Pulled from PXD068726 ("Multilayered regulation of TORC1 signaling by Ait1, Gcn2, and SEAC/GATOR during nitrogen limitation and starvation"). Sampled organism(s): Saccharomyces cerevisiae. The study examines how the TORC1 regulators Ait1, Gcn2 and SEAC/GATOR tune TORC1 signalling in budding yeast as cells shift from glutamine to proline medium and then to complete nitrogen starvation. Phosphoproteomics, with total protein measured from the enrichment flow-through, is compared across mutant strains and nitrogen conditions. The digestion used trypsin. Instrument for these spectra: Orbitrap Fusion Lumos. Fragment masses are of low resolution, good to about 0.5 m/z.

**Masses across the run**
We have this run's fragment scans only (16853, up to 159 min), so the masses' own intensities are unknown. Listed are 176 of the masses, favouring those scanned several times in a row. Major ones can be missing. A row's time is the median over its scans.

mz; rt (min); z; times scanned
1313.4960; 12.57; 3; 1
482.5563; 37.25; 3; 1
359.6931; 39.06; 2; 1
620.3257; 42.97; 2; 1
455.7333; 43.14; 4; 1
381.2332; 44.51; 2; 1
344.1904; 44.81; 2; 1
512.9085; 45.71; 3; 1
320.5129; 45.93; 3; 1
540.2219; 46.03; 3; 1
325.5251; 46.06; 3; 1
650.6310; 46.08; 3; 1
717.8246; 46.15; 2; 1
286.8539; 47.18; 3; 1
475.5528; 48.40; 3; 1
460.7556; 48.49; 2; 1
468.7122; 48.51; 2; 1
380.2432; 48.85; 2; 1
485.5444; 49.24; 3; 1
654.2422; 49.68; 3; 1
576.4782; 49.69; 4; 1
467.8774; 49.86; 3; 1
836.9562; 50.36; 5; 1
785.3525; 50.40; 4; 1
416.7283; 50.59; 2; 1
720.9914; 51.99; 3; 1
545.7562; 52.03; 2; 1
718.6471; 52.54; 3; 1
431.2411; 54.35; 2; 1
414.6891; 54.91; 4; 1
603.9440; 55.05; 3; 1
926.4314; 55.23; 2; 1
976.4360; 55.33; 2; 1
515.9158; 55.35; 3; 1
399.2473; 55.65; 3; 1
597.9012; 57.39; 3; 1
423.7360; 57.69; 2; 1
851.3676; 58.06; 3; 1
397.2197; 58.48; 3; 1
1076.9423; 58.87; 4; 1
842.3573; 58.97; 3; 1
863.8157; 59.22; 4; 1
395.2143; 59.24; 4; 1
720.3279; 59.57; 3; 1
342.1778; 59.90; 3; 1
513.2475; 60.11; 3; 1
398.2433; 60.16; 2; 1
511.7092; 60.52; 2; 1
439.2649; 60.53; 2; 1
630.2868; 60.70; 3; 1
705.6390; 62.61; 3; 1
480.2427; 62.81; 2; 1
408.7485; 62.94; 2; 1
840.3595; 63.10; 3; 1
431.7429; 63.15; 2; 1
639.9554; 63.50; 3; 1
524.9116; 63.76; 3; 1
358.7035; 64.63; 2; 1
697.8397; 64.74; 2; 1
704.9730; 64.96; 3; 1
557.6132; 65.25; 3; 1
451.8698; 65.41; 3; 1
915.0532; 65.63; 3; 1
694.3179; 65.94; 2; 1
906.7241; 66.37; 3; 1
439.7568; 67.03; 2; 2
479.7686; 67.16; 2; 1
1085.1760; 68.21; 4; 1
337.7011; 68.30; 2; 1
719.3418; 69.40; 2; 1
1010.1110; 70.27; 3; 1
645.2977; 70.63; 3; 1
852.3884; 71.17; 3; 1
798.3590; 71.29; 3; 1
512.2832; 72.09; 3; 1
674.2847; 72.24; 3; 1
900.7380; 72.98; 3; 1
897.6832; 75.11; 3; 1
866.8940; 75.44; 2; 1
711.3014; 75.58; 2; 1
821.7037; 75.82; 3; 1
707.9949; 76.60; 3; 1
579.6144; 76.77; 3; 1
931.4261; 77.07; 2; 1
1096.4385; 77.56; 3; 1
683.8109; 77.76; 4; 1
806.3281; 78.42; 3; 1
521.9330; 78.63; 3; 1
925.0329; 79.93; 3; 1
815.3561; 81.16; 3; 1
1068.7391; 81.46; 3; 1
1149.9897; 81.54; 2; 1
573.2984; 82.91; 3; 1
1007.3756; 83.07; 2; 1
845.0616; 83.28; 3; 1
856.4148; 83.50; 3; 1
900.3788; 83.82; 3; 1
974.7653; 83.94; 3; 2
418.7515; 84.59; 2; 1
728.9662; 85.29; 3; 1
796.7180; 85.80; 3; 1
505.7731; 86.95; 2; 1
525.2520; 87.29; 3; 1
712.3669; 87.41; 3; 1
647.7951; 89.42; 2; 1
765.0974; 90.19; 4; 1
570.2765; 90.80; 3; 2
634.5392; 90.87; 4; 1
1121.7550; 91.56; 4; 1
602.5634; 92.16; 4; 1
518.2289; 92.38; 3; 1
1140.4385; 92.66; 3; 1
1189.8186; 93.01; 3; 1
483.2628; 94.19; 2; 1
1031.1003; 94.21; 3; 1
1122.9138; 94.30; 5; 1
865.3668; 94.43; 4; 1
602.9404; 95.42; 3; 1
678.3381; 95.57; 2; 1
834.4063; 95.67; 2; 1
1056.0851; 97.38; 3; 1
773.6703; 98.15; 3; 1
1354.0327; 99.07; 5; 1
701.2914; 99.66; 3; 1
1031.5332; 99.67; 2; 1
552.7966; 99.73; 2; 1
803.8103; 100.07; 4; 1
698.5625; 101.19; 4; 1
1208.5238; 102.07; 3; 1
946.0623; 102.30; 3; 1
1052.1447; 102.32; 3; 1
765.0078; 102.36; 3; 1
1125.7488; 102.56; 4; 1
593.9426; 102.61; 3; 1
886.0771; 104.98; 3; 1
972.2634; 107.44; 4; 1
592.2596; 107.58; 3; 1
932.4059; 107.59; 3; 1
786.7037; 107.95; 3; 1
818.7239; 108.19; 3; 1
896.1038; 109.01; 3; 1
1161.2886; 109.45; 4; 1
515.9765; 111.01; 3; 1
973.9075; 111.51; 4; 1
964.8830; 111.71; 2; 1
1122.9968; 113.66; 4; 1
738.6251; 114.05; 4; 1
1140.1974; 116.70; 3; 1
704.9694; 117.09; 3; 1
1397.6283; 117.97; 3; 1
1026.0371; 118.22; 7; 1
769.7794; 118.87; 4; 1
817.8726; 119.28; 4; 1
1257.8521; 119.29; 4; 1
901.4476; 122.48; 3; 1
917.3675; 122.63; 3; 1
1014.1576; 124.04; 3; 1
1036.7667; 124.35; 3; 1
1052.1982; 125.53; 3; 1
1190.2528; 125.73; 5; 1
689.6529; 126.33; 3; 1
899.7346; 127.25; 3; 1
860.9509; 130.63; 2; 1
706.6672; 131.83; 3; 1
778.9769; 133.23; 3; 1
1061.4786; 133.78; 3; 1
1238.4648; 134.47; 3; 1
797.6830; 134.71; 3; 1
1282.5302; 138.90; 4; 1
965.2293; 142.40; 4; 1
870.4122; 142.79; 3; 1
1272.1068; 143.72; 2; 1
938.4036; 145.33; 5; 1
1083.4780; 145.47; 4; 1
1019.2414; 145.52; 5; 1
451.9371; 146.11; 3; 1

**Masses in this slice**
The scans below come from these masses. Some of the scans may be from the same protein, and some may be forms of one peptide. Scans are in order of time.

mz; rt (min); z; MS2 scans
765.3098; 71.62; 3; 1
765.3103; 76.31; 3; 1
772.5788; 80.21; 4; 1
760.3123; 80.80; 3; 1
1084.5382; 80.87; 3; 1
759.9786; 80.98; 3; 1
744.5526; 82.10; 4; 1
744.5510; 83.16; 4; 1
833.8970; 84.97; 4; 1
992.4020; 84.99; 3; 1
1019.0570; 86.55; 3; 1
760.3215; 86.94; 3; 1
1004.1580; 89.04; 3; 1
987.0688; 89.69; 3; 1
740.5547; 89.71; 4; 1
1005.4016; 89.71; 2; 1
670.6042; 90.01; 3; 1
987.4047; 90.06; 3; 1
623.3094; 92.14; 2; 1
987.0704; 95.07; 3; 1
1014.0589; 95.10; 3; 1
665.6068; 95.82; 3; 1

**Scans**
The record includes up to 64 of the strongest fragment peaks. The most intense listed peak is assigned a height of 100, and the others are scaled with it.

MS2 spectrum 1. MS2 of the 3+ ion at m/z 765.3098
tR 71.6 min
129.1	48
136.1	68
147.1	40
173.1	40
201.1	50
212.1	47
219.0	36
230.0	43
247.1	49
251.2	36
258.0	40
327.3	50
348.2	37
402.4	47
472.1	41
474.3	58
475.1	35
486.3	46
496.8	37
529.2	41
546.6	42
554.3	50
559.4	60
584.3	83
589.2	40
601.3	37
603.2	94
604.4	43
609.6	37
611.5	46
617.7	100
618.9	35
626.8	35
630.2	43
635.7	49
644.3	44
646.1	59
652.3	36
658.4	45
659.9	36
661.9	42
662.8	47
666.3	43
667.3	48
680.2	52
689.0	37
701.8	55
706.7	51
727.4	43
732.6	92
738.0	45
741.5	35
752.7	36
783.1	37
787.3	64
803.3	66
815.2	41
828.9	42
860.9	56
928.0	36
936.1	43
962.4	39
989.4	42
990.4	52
Putative peptide: MDTQM(ox)TLS(ph)GDEGEAEEGGGRK
ID confidence: 50%
Next best: MDTQM(ox)T(ph)LSGDEGEAEEGGGRK, 45%
The fragments leave the site open.
Fragment annotation under the best match: y1 (147.1), a2 (219.0), b2 (247.1), b3 (348.2), y5 (474.3), y6 (603.2), y6 isotope (604.4), y12(2+) (617.7), y13(2+) (646.1), y8 (803.3), y10 (989.4)

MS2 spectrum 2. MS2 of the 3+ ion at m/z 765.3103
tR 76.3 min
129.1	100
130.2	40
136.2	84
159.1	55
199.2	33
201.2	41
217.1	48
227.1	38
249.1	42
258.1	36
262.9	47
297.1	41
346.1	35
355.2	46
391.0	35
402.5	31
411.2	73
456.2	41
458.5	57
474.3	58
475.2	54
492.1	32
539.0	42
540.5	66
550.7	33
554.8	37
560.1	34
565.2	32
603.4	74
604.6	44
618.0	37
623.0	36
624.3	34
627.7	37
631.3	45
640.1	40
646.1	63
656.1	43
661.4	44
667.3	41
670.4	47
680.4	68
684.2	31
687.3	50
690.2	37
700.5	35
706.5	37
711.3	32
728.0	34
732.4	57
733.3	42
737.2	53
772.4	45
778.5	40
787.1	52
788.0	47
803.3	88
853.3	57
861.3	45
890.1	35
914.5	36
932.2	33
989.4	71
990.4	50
Putative peptide: M(ox)DTQMTLS(ph)GDEGEAEEGGGRK
ID confidence: 90%
Next best: M(ox)DTQMT(ph)LSGDEGEAEEGGGRK, 5%
The fragments leave the site open.
Fragment annotation under the best match: b2 (262.9), y5 (474.3), b4 (492.1), y11(2+) (560.1), y6 (603.4), y13(2+) (646.1), y7 (732.4), y8 (803.3), y10 (989.4), y10 isotope (990.4)

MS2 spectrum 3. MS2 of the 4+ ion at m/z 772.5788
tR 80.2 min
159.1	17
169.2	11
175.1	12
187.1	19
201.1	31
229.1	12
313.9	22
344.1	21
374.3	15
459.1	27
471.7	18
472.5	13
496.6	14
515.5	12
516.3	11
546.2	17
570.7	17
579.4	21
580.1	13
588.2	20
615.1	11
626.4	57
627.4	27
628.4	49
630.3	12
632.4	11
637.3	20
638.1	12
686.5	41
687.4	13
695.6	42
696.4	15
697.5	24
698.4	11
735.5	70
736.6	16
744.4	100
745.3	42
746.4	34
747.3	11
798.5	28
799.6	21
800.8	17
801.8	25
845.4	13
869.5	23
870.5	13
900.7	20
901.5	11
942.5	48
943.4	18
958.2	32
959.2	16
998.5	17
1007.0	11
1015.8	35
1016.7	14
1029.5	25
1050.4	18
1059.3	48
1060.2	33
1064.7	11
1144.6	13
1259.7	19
Putative peptide: ESVHNHS(ph)DGDDVDIPMDDSPVNEEARK
ID confidence: 60%
Next best: ES(ph)VHNHSDGDDVDIPMDDSPVNEEARK, 40%
The fragments leave the site open.
Fragment annotation under the best match: y3 (374.3), b13(3+) or y13(3+) (496.6), y9(2+) (515.5), b11-H3PO4(2+) (588.2), y11(2+) (630.3), y5 (632.4), b11(2+) (637.3), b13-H2O(2+) or y13-H2O(2+) (735.5), b13(2+) or y13(2+) (744.4), b14(2+) or y14(2+) (800.8), y7 (845.4), y8 (942.5), y8 isotope (943.4), y25(3+) or a8 (958.2), y9 (1029.5), y10 (1144.6), y11 (1259.7)

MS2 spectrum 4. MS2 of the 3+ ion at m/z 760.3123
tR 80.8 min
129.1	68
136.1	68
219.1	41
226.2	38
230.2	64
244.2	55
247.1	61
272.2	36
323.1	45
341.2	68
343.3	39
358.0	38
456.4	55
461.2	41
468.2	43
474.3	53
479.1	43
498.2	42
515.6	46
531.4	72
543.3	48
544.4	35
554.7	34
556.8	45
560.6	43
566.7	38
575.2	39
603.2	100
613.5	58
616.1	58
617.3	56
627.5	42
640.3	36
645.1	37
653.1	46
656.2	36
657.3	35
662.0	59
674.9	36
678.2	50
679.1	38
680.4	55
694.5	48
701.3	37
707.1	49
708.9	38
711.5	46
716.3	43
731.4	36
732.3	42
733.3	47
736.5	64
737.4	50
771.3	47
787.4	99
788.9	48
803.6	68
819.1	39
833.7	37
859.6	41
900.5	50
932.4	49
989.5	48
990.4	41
Putative peptide: MDTQMTLS(ph)GDEGEAEEGGGRK with an M+1 precursor
ID confidence: 90%
Next best: MDTQMT(ph)LSGDEGEAEEGGGRK with an M+1 precursor, 5%
The fragments leave the site open.
Fragment annotation under the best match: y1-H2O (129.1), a2 (219.1), b2 (247.1), y5 (474.3), y6 (603.2), y7 (732.3), y9 (932.4), y10 (989.5)

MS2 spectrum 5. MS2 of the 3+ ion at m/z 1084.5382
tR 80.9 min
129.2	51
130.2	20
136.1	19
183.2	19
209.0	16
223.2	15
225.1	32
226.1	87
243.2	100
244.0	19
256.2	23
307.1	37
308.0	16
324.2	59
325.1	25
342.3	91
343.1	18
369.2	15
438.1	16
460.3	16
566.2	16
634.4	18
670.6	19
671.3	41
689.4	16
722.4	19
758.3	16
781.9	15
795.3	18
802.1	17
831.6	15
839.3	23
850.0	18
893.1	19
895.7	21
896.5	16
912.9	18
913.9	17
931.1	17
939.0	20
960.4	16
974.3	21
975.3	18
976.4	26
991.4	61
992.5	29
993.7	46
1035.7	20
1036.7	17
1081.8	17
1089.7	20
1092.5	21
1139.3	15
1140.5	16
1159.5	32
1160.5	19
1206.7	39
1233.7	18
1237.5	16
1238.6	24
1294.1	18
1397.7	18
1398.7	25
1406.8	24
Putative peptide: NKVPQISTNQSHPSAVSTANTPGPS(ph)PNEALK
ID confidence: 98%
Fragment annotation: y1-H2O (129.2), b2-H2O (225.1), b2-NH3 (226.1), b2 (243.2), b3-H2O (324.2), b3 (342.3), y4 (460.3), y6 (671.3), b18(2+) (939.0), y10-H3PO4 (991.4), y10 (1089.7), y11-H3PO4 or b10-H2O (1092.5), b23(2+) (1159.5), y12-H3PO4 (1206.7), y26-H3PO4(2+) (1294.1)

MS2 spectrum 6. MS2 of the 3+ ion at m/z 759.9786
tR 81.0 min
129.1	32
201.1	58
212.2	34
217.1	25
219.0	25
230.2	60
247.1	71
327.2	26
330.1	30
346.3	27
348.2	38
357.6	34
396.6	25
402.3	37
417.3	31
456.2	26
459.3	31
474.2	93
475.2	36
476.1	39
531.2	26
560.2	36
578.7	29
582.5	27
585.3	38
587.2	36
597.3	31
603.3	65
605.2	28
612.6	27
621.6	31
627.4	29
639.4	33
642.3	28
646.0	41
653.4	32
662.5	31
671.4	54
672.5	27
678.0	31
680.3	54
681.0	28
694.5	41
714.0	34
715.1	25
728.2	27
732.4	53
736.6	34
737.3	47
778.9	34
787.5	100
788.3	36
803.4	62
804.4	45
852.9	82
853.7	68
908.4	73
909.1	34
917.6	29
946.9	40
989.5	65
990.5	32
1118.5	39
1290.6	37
Compared with scan 2, the neutral mass is about 16.00 Da lighter. The peaks in common include scan 2's y5, y6, y7, y8, y10, y11(2+) and y13(2+). Moved by the same mass: scan 2's b2 to 247.1, b4 to 476.1.
Putative peptide: MDTQMTLS(ph)GDEGEAEEGGGRK
ID confidence: 95%
Next best: MDTQMT(ph)LSGDEGEAEEGGGRK, 5%
The fragments leave the site open.
Fragment annotation under the best match: y1-H2O (129.1), a2 (219.0), b2 (247.1), b3-H2O (330.1), b3 (348.2), y4 (417.3), y5-H2O (456.2), y5 (474.2), y5 isotope (475.2), b4 (476.1), y11(2+) (560.2), y6 (603.3), y13(2+) (646.0), y19(3+) (678.0), y7 (732.4), y8 (803.4), y10 (989.5), y10 isotope (990.5), y11 (1118.5), y13 (1290.6)

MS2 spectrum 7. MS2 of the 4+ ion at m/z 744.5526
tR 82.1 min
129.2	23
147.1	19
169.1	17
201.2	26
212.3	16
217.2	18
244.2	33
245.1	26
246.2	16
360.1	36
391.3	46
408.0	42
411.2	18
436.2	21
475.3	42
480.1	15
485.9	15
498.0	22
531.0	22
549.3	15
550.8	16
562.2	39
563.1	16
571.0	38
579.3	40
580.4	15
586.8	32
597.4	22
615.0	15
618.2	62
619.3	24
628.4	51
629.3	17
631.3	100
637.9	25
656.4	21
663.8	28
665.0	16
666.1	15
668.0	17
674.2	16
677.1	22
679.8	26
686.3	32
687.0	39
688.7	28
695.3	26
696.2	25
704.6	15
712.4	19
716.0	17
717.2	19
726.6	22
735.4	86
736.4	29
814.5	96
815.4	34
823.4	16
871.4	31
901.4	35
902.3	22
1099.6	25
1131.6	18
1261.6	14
Putative peptide: ESVHNHS(ph)DGDDVDIPM(ox)DDSPVNEEAR
ID confidence: 70%
Next best: ES(ph)VHNHSDGDDVDIPM(ox)DDSPVNEEAR, 30%
The fragments leave the site open.
Fragment annotation under the best match: b2 (217.2), y7(2+) (408.0), b10-H3PO4(2+) (531.0), b5-H2O (549.3), y5 (618.2), y5 isotope (619.3), b12(2+) (687.0), b13-H3PO4(2+) (695.3), y6 (717.2), b13-H2O(2+) (735.4), y7 (814.5), y7 isotope (815.4), b7 (871.4), y8 (901.4), y8 isotope (902.3), y10 (1131.6)

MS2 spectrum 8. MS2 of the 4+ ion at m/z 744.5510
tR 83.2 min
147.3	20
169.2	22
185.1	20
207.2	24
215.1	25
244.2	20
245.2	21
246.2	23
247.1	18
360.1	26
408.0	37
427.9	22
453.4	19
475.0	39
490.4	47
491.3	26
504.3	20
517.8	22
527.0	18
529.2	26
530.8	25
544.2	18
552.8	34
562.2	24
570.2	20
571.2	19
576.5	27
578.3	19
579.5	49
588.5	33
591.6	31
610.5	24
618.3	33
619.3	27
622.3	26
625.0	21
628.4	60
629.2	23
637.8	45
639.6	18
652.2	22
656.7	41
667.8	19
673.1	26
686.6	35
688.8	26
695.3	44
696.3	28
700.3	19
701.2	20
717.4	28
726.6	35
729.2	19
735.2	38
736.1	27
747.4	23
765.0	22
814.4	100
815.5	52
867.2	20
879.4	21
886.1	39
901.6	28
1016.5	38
Putative peptide: ES(ph)VHNHSDGDDVDIPM(ox)DDSPVNEEAR
ID confidence: 50%
Next best: ESVHNHS(ph)DGDDVDIPM(ox)DDSPVNEEAR, 50%
The fragments leave the site open.
Fragment annotation under the best match: y2 (246.2), y7(2+) (408.0), y4 (504.3), b10-H3PO4(2+) (530.8), b11-H3PO4(2+) (588.5), y5 (618.3), b13-H3PO4(2+) (695.3), y6 (717.4), y7 (814.4), y7 isotope (815.5), y8 (901.6), y9 (1016.5)

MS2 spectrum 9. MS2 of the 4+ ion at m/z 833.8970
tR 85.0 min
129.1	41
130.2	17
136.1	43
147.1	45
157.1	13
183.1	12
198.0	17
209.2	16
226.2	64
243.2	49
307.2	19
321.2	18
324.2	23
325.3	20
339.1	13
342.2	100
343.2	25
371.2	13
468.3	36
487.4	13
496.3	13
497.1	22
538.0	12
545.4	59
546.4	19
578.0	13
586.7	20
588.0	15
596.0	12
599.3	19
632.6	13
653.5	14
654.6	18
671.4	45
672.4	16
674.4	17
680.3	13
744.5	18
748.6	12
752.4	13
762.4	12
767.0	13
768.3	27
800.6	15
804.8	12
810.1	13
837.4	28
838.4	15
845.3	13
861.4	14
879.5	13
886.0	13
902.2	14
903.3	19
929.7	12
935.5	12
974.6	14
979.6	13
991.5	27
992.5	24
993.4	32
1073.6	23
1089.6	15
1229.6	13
Putative peptide: NKVPQISTNQSHPSAVSTANT(ph)PGPS(ph)PNEALK with an M+1 precursor
ID confidence: 35%
Next best: NKVPQISTNQSHPSAVS(ph)TANTPGPS(ph)PNEALK with an M+1 precursor, 20%; NKVPQISTNQSHPS(ph)AVSTANTPGPS(ph)PNEALK with an M+1 precursor, 15%; NKVPQIS(ph)TNQSHPSAVSTANTPGPS(ph)PNEALK with an M+1 precursor, 10%
The fragments leave the site open.
Fragment annotation under the best match: y1-H2O (129.1), y1 (147.1), b2-NH3 (226.2), b2 (243.2), b3-H2O (324.2), b3 (342.2), y8(2+) (468.3), y10-H3PO4(2+) (496.3), y10(2+) (545.4), b11(2+) (599.3), y6 (671.4), y6 isotope (672.4), y8-H3PO4 (837.4), y7 (838.4), b16(2+) (845.3), b17-H2O(2+) (879.5), y8 (935.5), b19(2+) (974.6), y9 (992.5), y10 (1089.6)

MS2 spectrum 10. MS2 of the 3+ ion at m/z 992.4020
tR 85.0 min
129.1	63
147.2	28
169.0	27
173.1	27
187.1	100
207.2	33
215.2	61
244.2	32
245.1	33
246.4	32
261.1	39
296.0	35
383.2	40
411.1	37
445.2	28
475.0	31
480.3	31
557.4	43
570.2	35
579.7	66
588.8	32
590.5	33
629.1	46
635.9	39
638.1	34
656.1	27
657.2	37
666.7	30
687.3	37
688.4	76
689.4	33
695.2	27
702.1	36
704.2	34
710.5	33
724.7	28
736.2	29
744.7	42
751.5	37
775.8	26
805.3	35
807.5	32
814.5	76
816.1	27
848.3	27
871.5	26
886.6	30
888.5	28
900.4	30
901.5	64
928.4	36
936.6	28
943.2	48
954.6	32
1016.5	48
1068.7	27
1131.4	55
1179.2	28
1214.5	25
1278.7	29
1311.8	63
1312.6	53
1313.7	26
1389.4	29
Putative peptide: ESVHNHS(ph)DGDDVDIPM(ox)DDSPVNEEAR
ID confidence: 75%
Next best: ES(ph)VHNHSDGDDVDIPM(ox)DDSPVNEEAR, 20%
The fragments leave the site open.
Fragment annotation under the best match: y2 (246.4), b8-H3PO4(2+) (445.2), b10(2+) (579.7), b13-H3PO4(2+) (695.2), b6 (704.2), y13(2+) or b13(2+) (744.7), y7 (814.5), b7 (871.5), b8-H3PO4 (888.5), y8 (901.5), y9 (1016.5), y10 (1131.4), b21(2+) (1179.2), y11 (1278.7)

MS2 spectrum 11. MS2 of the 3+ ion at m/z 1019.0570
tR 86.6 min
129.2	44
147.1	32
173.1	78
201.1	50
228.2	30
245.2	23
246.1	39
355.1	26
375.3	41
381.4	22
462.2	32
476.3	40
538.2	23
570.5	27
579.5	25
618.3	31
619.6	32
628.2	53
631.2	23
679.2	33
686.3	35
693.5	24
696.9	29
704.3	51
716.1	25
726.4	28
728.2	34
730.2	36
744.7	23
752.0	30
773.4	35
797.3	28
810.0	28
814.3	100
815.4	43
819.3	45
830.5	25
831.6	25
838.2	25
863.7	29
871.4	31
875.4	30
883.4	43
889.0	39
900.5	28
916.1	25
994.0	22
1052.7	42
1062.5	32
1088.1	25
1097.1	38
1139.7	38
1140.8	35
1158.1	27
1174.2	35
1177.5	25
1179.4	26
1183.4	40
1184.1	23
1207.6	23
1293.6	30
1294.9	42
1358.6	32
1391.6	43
Putative peptide: ESVHNHS(ph)DGDDVDIPM(ox)DDS(ph)PVNEEAR
ID confidence: 65%
Next best: ES(ph)VHNHSDGDDVDIPM(ox)DDS(ph)PVNEEAR, 30%
The fragments leave the site open.
Fragment annotation under the best match: y2-H2O (228.2), y2 (246.1), y3 (375.3), y5 (618.3), b6 (704.3), b13(2+) (744.7), b14-H3PO4(2+) (752.0), y7-NH3 (797.3), y7 (814.3), y7 isotope (815.4), y21(3+) (830.5), b7 (871.4), y8-H3PO4 (883.4), y16-H3PO4(2+) (900.5), y11 (1358.6)

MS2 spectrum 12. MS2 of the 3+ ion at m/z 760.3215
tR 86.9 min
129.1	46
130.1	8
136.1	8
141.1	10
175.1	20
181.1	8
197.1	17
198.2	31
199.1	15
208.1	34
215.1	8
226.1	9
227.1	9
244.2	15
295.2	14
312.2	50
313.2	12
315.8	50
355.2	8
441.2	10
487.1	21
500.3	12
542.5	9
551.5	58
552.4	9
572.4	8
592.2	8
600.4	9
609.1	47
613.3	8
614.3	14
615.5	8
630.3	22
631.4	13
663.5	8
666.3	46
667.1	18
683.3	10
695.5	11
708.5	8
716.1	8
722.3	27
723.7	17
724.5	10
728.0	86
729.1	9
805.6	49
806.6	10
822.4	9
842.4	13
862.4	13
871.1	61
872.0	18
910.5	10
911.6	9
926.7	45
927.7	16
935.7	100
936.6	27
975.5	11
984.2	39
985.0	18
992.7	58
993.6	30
Putative peptide: S(ph)KNEMYDDDELNDLGRER
ID confidence: 99%
Fragment annotation: immonium Y (136.1), y1 (175.1), b2-H3PO4 (198.2), b3-H3PO4 (312.2), y5(2+) (315.8), b4-H3PO4 (441.2), y8(2+) (487.1), y4-NH3 (500.3), y9(2+) (551.5), b5-H3PO4 (572.4), y10(2+) (609.1), y5-NH3 (613.3), y5 (630.3), y11(2+) (666.3), y12(2+) (723.7), precursor-H3PO4(3+) (728.0), y13(2+) (805.6), y7-NH3 (842.4), y14(2+) (871.1), b15(2+) (910.5), y15(2+) (935.7), y16(2+) (992.7)

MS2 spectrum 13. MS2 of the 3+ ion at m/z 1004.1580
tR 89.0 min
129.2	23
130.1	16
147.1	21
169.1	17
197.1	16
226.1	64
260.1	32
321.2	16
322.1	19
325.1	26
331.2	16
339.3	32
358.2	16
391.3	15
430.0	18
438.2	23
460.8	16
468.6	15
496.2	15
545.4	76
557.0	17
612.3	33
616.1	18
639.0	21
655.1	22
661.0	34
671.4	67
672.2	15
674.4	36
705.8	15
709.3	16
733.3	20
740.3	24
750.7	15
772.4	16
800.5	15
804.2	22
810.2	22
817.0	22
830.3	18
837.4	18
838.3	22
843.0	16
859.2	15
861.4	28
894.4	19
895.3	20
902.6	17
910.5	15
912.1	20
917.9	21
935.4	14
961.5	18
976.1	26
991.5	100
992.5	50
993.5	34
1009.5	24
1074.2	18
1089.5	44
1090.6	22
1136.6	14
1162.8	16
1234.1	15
Putative peptide: VPQISTNQSHPSAVSTANTPGPS(ph)PNEALK with an M+1 precursor
ID confidence: 98%
Fragment annotation: y1 (147.1), a2 (169.1), b2 (197.1), y2 (260.1), b3 (325.1), y3 (331.2), b4 (438.2), y10(2+) (545.4), y6 (671.4), y6 isotope (672.2), b13(2+) (674.4), y15-H3PO4(2+) (733.3), b7 or y7-H3PO4 (740.3), y8-H3PO4 (837.4), y7 (838.3), y9-H3PO4 (894.4), b18(2+) or y19-H3PO4(2+) (910.5), y8 (935.4), y10-H3PO4 (991.5), y10-H3PO4 isotope (992.5), b20(2+) (1009.5), y10 (1089.5), y10 isotope (1090.6)

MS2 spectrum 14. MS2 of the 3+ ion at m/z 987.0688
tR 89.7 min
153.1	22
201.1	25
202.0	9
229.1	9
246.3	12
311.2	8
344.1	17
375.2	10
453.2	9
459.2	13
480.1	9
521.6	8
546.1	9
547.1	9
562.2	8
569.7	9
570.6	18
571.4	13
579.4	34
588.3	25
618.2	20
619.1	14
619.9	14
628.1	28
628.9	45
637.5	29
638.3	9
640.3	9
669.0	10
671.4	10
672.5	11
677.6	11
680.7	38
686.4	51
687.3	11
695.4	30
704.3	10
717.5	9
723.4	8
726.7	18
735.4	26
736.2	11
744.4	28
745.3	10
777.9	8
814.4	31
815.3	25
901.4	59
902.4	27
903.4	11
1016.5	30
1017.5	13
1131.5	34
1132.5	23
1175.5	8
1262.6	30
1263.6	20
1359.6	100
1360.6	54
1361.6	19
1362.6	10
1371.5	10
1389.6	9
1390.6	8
Putative peptide: ESVHNHS(ph)DGDDVDIPMDDSPVNEEAR
ID confidence: 95%
Fragment annotation: y2 (246.3), y3 (375.2), b4 (453.2), b11-H3PO4(2+) (588.3), y5 (618.2), b13-H3PO4(2+) (695.4), b6 (704.3), y6 (717.5), b13-H2O(2+) (735.4), b13(2+) (744.4), y7 (814.4), y8 or y16(2+) (901.4), y9 (1016.5), y9 isotope (1017.5), y10 (1131.5), y10 isotope (1132.5), b11-H3PO4 (1175.5), y11 (1262.6), y11 isotope (1263.6), y12 (1359.6), y12 isotope (1360.6), b13-H3PO4 (1389.6), b13-H3PO4 isotope (1390.6)

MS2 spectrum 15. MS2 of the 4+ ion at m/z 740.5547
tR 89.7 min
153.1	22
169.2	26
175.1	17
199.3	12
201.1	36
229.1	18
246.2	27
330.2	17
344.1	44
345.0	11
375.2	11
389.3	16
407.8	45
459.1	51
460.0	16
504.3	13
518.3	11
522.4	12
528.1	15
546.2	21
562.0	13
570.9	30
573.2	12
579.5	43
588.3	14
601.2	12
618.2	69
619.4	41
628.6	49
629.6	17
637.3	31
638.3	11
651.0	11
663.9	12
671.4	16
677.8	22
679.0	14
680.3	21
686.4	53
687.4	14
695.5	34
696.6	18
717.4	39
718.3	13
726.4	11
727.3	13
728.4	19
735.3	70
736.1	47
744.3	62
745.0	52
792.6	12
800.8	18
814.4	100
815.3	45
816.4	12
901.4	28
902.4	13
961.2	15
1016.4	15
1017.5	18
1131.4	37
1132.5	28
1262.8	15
Same neutral mass as scan 14, at another charge and at about the same time. Recurring here: scan 14's b13(2+), y2, y3, y5, y6, y7, y9 and y10.
Putative peptide: ESVHNHS(ph)DGDDVDIPMDDSPVNEEAR
ID confidence: 55%
Next best: ES(ph)VHNHSDGDDVDIPMDDSPVNEEAR, 40%
The fragments leave the site open.
Fragment annotation under the best match: y1 (175.1), y2-NH3 (229.1), y2 (246.2), y3 (375.2), y7(2+) (407.8), y4 (504.3), b9(2+) (522.4), b10(2+) (579.5), b11-H3PO4(2+) (588.3), y5 (618.2), b11(2+) (637.3), y12(2+) (680.3), b13-H3PO4(2+) (695.5), y6 (717.4), y6 isotope (718.3), b13(2+) (744.3), b14(2+) or b15-H3PO4(2+) (800.8), y7 (814.4), y7 isotope (815.3), y8 (901.4), y8 isotope (902.4), y9 (1016.4), y10 (1131.4), y10 isotope (1132.5)

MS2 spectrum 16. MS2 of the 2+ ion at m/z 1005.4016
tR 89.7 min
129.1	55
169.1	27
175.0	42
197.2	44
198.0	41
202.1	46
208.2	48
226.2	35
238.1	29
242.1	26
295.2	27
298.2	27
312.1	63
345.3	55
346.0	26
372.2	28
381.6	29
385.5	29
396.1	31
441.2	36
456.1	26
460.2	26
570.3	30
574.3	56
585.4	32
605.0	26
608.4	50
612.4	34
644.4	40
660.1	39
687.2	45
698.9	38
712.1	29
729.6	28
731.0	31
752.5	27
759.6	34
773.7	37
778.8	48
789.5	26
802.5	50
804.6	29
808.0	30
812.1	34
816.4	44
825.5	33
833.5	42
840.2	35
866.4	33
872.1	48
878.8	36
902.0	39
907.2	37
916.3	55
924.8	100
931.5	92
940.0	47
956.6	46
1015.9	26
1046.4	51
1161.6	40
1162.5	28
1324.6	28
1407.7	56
Putative peptide: S(ph)KNEM(ox)YDDDELNDLGR
ID confidence: 99%
Fragment annotation: y1 (175.0), b3-H3PO4 (312.1), y3 (345.3), b4-H3PO4 (441.2), y4 (460.2), y5 (574.3), y6 (687.2), y7 (816.4), b7-H3PO4 (866.4), y8 (931.5), precursor-H3PO4(2+) (956.6), y9 (1046.4), y10 (1161.6), y10 isotope (1162.5), y11 (1324.6)

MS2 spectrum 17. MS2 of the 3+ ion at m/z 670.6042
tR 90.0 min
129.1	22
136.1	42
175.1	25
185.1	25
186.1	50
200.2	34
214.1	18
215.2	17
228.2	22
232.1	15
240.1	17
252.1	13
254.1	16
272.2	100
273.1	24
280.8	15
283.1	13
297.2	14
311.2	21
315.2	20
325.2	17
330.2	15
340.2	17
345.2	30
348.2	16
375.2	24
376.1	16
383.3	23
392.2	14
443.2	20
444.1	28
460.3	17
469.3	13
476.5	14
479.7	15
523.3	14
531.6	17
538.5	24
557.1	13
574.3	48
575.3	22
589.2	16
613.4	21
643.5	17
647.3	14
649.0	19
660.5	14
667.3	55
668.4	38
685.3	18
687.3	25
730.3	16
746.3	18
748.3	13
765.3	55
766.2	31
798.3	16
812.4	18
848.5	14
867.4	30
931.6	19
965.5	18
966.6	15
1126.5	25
Same neutral mass as scan 16, in a different charge state and at about the same time. Shared peaks include scan 16's y1, y3, y4, y5, y6 and y8.
Putative peptide: S(ph)KNEM(ox)YDDDELNDLGR
ID confidence: 70%
Next best: SKNEM(ox)Y(ph)DDDELNDLGR, 30%
The fragments leave the site open.
Fragment annotation under the best match: immonium Y (136.1), y1 (175.1), y2-H2O (214.1), y2 (232.1), y3 (345.2), b3-H2O (392.2), y4-NH3 (443.2), y4 (460.3), y5 (574.3), y5 isotope (575.3), b10-H3PO4(2+) (613.4), y6 (687.3), y8 (931.6)

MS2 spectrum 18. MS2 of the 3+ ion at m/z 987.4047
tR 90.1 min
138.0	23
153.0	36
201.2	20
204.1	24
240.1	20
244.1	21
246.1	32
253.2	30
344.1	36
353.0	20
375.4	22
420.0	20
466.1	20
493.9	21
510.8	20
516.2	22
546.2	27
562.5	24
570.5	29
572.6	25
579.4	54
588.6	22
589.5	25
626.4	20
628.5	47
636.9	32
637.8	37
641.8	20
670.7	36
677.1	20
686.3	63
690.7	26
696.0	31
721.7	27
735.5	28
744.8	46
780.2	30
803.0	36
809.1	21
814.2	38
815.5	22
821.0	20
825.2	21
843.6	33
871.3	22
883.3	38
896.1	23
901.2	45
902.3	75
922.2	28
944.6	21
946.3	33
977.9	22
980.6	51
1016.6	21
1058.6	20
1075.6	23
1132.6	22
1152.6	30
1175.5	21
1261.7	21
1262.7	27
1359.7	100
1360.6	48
Putative peptide: ES(ph)VHNHSDGDDVDIPMDDSPVNEEAR with an M+1 precursor
ID confidence: 60%
Next best: ESVHNHS(ph)DGDDVDIPMDDSPVNEEAR with an M+1 precursor, 30%
The fragments leave the site open.
Fragment annotation under the best match: y2 (246.1), y3 (375.4), b8(2+) (493.9), b11-H3PO4(2+) (588.6), b12-H3PO4(2+) (637.8), y7 (814.2), y15(2+) (843.6), b7 (871.3), y8 or y16(2+) (901.2), y9 (1016.6), y11 (1262.7), y12 (1359.7), y12 isotope (1360.6)

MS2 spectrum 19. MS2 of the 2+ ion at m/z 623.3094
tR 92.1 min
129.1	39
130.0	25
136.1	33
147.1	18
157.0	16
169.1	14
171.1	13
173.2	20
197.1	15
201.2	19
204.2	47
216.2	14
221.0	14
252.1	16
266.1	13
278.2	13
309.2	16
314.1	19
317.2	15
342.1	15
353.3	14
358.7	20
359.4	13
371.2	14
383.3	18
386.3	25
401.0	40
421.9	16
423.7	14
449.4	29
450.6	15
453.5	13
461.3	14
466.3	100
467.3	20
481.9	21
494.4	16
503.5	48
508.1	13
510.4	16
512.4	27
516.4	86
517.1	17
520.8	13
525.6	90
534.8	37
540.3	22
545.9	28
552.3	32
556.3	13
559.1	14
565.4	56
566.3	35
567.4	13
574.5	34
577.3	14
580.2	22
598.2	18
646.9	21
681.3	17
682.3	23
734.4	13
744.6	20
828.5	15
Putative peptide: RILT(ph)PTS(ph)LGK
ID confidence: 55%
Next best: RILT(ph)PT(ph)SLGK, 25%
The fragments leave the site open.
Fragment annotation under the best match: a1 or y1-H2O (129.1), y1 (147.1), y2 (204.2), b2-H2O (252.1), y3 (317.2), b3 (383.3), y4-H3PO4 (386.3), b4-H3PO4 (466.3), b4-H3PO4 isotope (467.3), precursor-H3PO4(2+) (574.5), y6 (682.3)

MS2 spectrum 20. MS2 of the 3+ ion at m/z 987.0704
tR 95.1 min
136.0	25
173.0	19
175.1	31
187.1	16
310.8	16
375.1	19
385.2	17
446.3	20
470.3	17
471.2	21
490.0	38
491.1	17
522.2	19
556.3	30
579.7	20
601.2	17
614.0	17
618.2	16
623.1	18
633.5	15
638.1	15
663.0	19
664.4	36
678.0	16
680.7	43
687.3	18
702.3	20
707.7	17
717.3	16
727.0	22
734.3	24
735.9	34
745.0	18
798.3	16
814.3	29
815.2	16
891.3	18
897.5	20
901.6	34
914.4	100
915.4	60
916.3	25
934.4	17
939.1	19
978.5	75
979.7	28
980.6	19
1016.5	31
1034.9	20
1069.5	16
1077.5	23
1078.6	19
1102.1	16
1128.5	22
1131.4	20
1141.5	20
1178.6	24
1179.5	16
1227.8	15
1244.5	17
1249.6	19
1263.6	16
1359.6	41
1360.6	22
The same precursor as scan 14, but 5 min later. The peaks in common include scan 14's y3, y5, y6, y7, y9, y10 and y12.
Putative peptide: ESVHNHS(ph)DGDDVDIPMDDSPVNEEAR
ID confidence: 55%
Next best: ES(ph)VHNHSDGDDVDIPMDDSPVNEEAR, 45%
The fragments leave the site open.
Fragment annotation under the best match: y1 (175.1), y3 (375.1), b9(2+) (522.2), b10(2+) (579.7), y5-NH3 (601.2), y5 (618.2), y6 (717.3), y21(3+) (798.3), y7 (814.3), y7 isotope (815.2), y16(2+) (901.6), y18-H2O(2+) (978.5), y9 (1016.5), y20(2+) (1128.5), y10 (1131.4), y12 (1359.6), y12 isotope (1360.6)

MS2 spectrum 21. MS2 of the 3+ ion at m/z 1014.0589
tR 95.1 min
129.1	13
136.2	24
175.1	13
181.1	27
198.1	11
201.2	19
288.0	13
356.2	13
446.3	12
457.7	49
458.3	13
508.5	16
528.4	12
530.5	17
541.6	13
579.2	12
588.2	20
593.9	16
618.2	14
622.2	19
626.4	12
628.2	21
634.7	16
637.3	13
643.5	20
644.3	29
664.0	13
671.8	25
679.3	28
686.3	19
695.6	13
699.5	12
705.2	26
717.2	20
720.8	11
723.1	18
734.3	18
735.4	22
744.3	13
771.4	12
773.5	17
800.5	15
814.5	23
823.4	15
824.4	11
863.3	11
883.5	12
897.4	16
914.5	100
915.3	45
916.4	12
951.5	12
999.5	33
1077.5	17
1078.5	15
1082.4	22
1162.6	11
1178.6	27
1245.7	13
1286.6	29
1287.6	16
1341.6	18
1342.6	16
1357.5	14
Putative peptide: ES(ph)VHNHSDGDDVDIPMDDS(ph)PVNEEAR with an M+1 precursor
ID confidence: 60%
Next best: ESVHNHS(ph)DGDDVDIPMDDS(ph)PVNEEAR with an M+1 precursor, 20%
The fragments leave the site open.
Fragment annotation under the best match: y1 (175.1), b11-H3PO4(2+) (588.2), y5 (618.2), b11(2+) (637.3), y11(2+) or y12-H3PO4(2+) (671.8), b6-H3PO4 (686.3), b13-H3PO4(2+) (695.6), y6 (717.2), b13-H2O(2+) (735.4), b13(2+) (744.3), b15-H3PO4(2+) (800.5), y7 (814.5), y8-H3PO4 (883.5), b16(2+) (914.5), y12-H3PO4 (1341.6)

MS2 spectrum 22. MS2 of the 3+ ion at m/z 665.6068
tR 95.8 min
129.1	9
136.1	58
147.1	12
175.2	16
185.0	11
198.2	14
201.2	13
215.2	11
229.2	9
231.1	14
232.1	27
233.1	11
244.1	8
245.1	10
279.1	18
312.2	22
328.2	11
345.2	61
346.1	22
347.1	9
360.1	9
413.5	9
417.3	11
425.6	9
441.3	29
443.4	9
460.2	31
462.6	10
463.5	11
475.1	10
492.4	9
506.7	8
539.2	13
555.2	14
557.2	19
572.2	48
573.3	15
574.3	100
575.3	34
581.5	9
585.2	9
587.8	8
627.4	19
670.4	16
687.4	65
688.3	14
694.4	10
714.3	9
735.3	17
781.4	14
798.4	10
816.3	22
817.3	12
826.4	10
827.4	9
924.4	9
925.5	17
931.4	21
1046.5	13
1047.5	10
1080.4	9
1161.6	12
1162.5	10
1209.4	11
Putative peptide: S(ph)KNEMYDDDELNDLGR with an M+1 precursor
ID confidence: 99%
Fragment annotation: immonium Y (136.1), y1 (175.2), b2-H3PO4 (198.2), y2 (232.1), b3-H3PO4 (312.2), y3-NH3 (328.2), y3 (345.2), b6(2+) (417.3), b7-H3PO4(2+) (425.6), b4-H3PO4 (441.3), y4 (460.2), b4 (539.2), y5-NH3 (557.2), b5-H3PO4 (572.2), b5-H3PO4 isotope (573.3), y5 (574.3), y5 isotope (575.3), y10(2+) (581.5), y6-NH3 or b5 (670.4), y6 (687.4), y6 isotope (688.3), b6-H3PO4 (735.3), y7-H2O (798.4), y8 (931.4), y9 (1046.5), y9 isotope (1047.5), b9-H3PO4 (1080.4), y10 (1161.6), y10 isotope (1162.5), b10-H3PO4 (1209.4)

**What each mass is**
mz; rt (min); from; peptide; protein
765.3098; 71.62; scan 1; MDTQM(ox)TLS(ph)GDEGEAEEGGGRK (site uncertain); NHA1
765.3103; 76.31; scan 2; M(ox)DTQMTLS(ph)GDEGEAEEGGGRK (site uncertain); NHA1
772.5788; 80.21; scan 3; ESVHNHS(ph)DGDDVDIPMDDSPVNEEARK (site uncertain); HRB1
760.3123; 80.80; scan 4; MDTQMTLS(ph)GDEGEAEEGGGRK with an M+1 precursor (site uncertain); NHA1
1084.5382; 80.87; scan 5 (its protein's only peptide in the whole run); NKVPQISTNQSHPSAVSTANTPGPS(ph)PNEALK; STE50 (rests on one peptide)
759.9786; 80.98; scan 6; MDTQMTLS(ph)GDEGEAEEGGGRK (site uncertain); NHA1
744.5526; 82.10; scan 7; ESVHNHS(ph)DGDDVDIPM(ox)DDSPVNEEAR (site uncertain); HRB1
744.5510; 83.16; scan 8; ES(ph)VHNHSDGDDVDIPM(ox)DDSPVNEEAR (site uncertain); HRB1
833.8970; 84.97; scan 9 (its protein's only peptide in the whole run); NKVPQISTNQSHPSAVSTANT(ph)PGPS(ph)PNEALK with an M+1 precursor (only a guess); STE50, if the peptide is right (rests on one peptide)
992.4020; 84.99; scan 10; ESVHNHS(ph)DGDDVDIPM(ox)DDSPVNEEAR (site uncertain); HRB1
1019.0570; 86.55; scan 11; ESVHNHS(ph)DGDDVDIPM(ox)DDS(ph)PVNEEAR (site uncertain); HRB1
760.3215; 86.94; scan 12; S(ph)KNEMYDDDELNDLGRER; NHA1
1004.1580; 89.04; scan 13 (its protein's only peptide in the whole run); VPQISTNQSHPSAVSTANTPGPS(ph)PNEALK with an M+1 precursor; STE50 (rests on one peptide)
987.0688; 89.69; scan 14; ESVHNHS(ph)DGDDVDIPMDDSPVNEEAR; HRB1
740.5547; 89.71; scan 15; ESVHNHS(ph)DGDDVDIPMDDSPVNEEAR (site uncertain); HRB1
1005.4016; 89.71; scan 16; S(ph)KNEM(ox)YDDDELNDLGR; NHA1
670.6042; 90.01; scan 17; S(ph)KNEM(ox)YDDDELNDLGR (site uncertain); NHA1
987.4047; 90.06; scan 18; ES(ph)VHNHSDGDDVDIPMDDSPVNEEAR with an M+1 precursor (site uncertain); HRB1
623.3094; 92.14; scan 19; RILT(ph)PTS(ph)LGK (uncertain); NHA1, if the peptide is right
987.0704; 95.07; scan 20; ESVHNHS(ph)DGDDVDIPMDDSPVNEEAR (site uncertain); HRB1
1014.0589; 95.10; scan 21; ES(ph)VHNHSDGDDVDIPMDDS(ph)PVNEEAR with an M+1 precursor (site uncertain); HRB1
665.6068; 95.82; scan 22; S(ph)KNEMYDDDELNDLGR with an M+1 precursor; NHA1

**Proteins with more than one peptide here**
- Scans 1, 2, 4, 6, 12, 16, 17 and 22: 3 peptides of Na(+)/H(+) antiporter (NHA1, Q99271). These scans cover residues 485-505 and 568-585 of its 985 residues. Scan 19 may belong here too.
- Scans 3, 7, 8, 10, 11, 14, 15, 18, 20 and 21: 2 peptides of Serine/arginine (SR)-type shuttling mRNA binding protein HRB1 (HRB1, P38922). These scans cover residues 337-363 of its 454 residues.
- Scans 5 and 13: 2 peptides of Protein STE50 (STE50, P25344). These scans cover residues 224-254 of its 346 residues. Scan 9 may belong here too.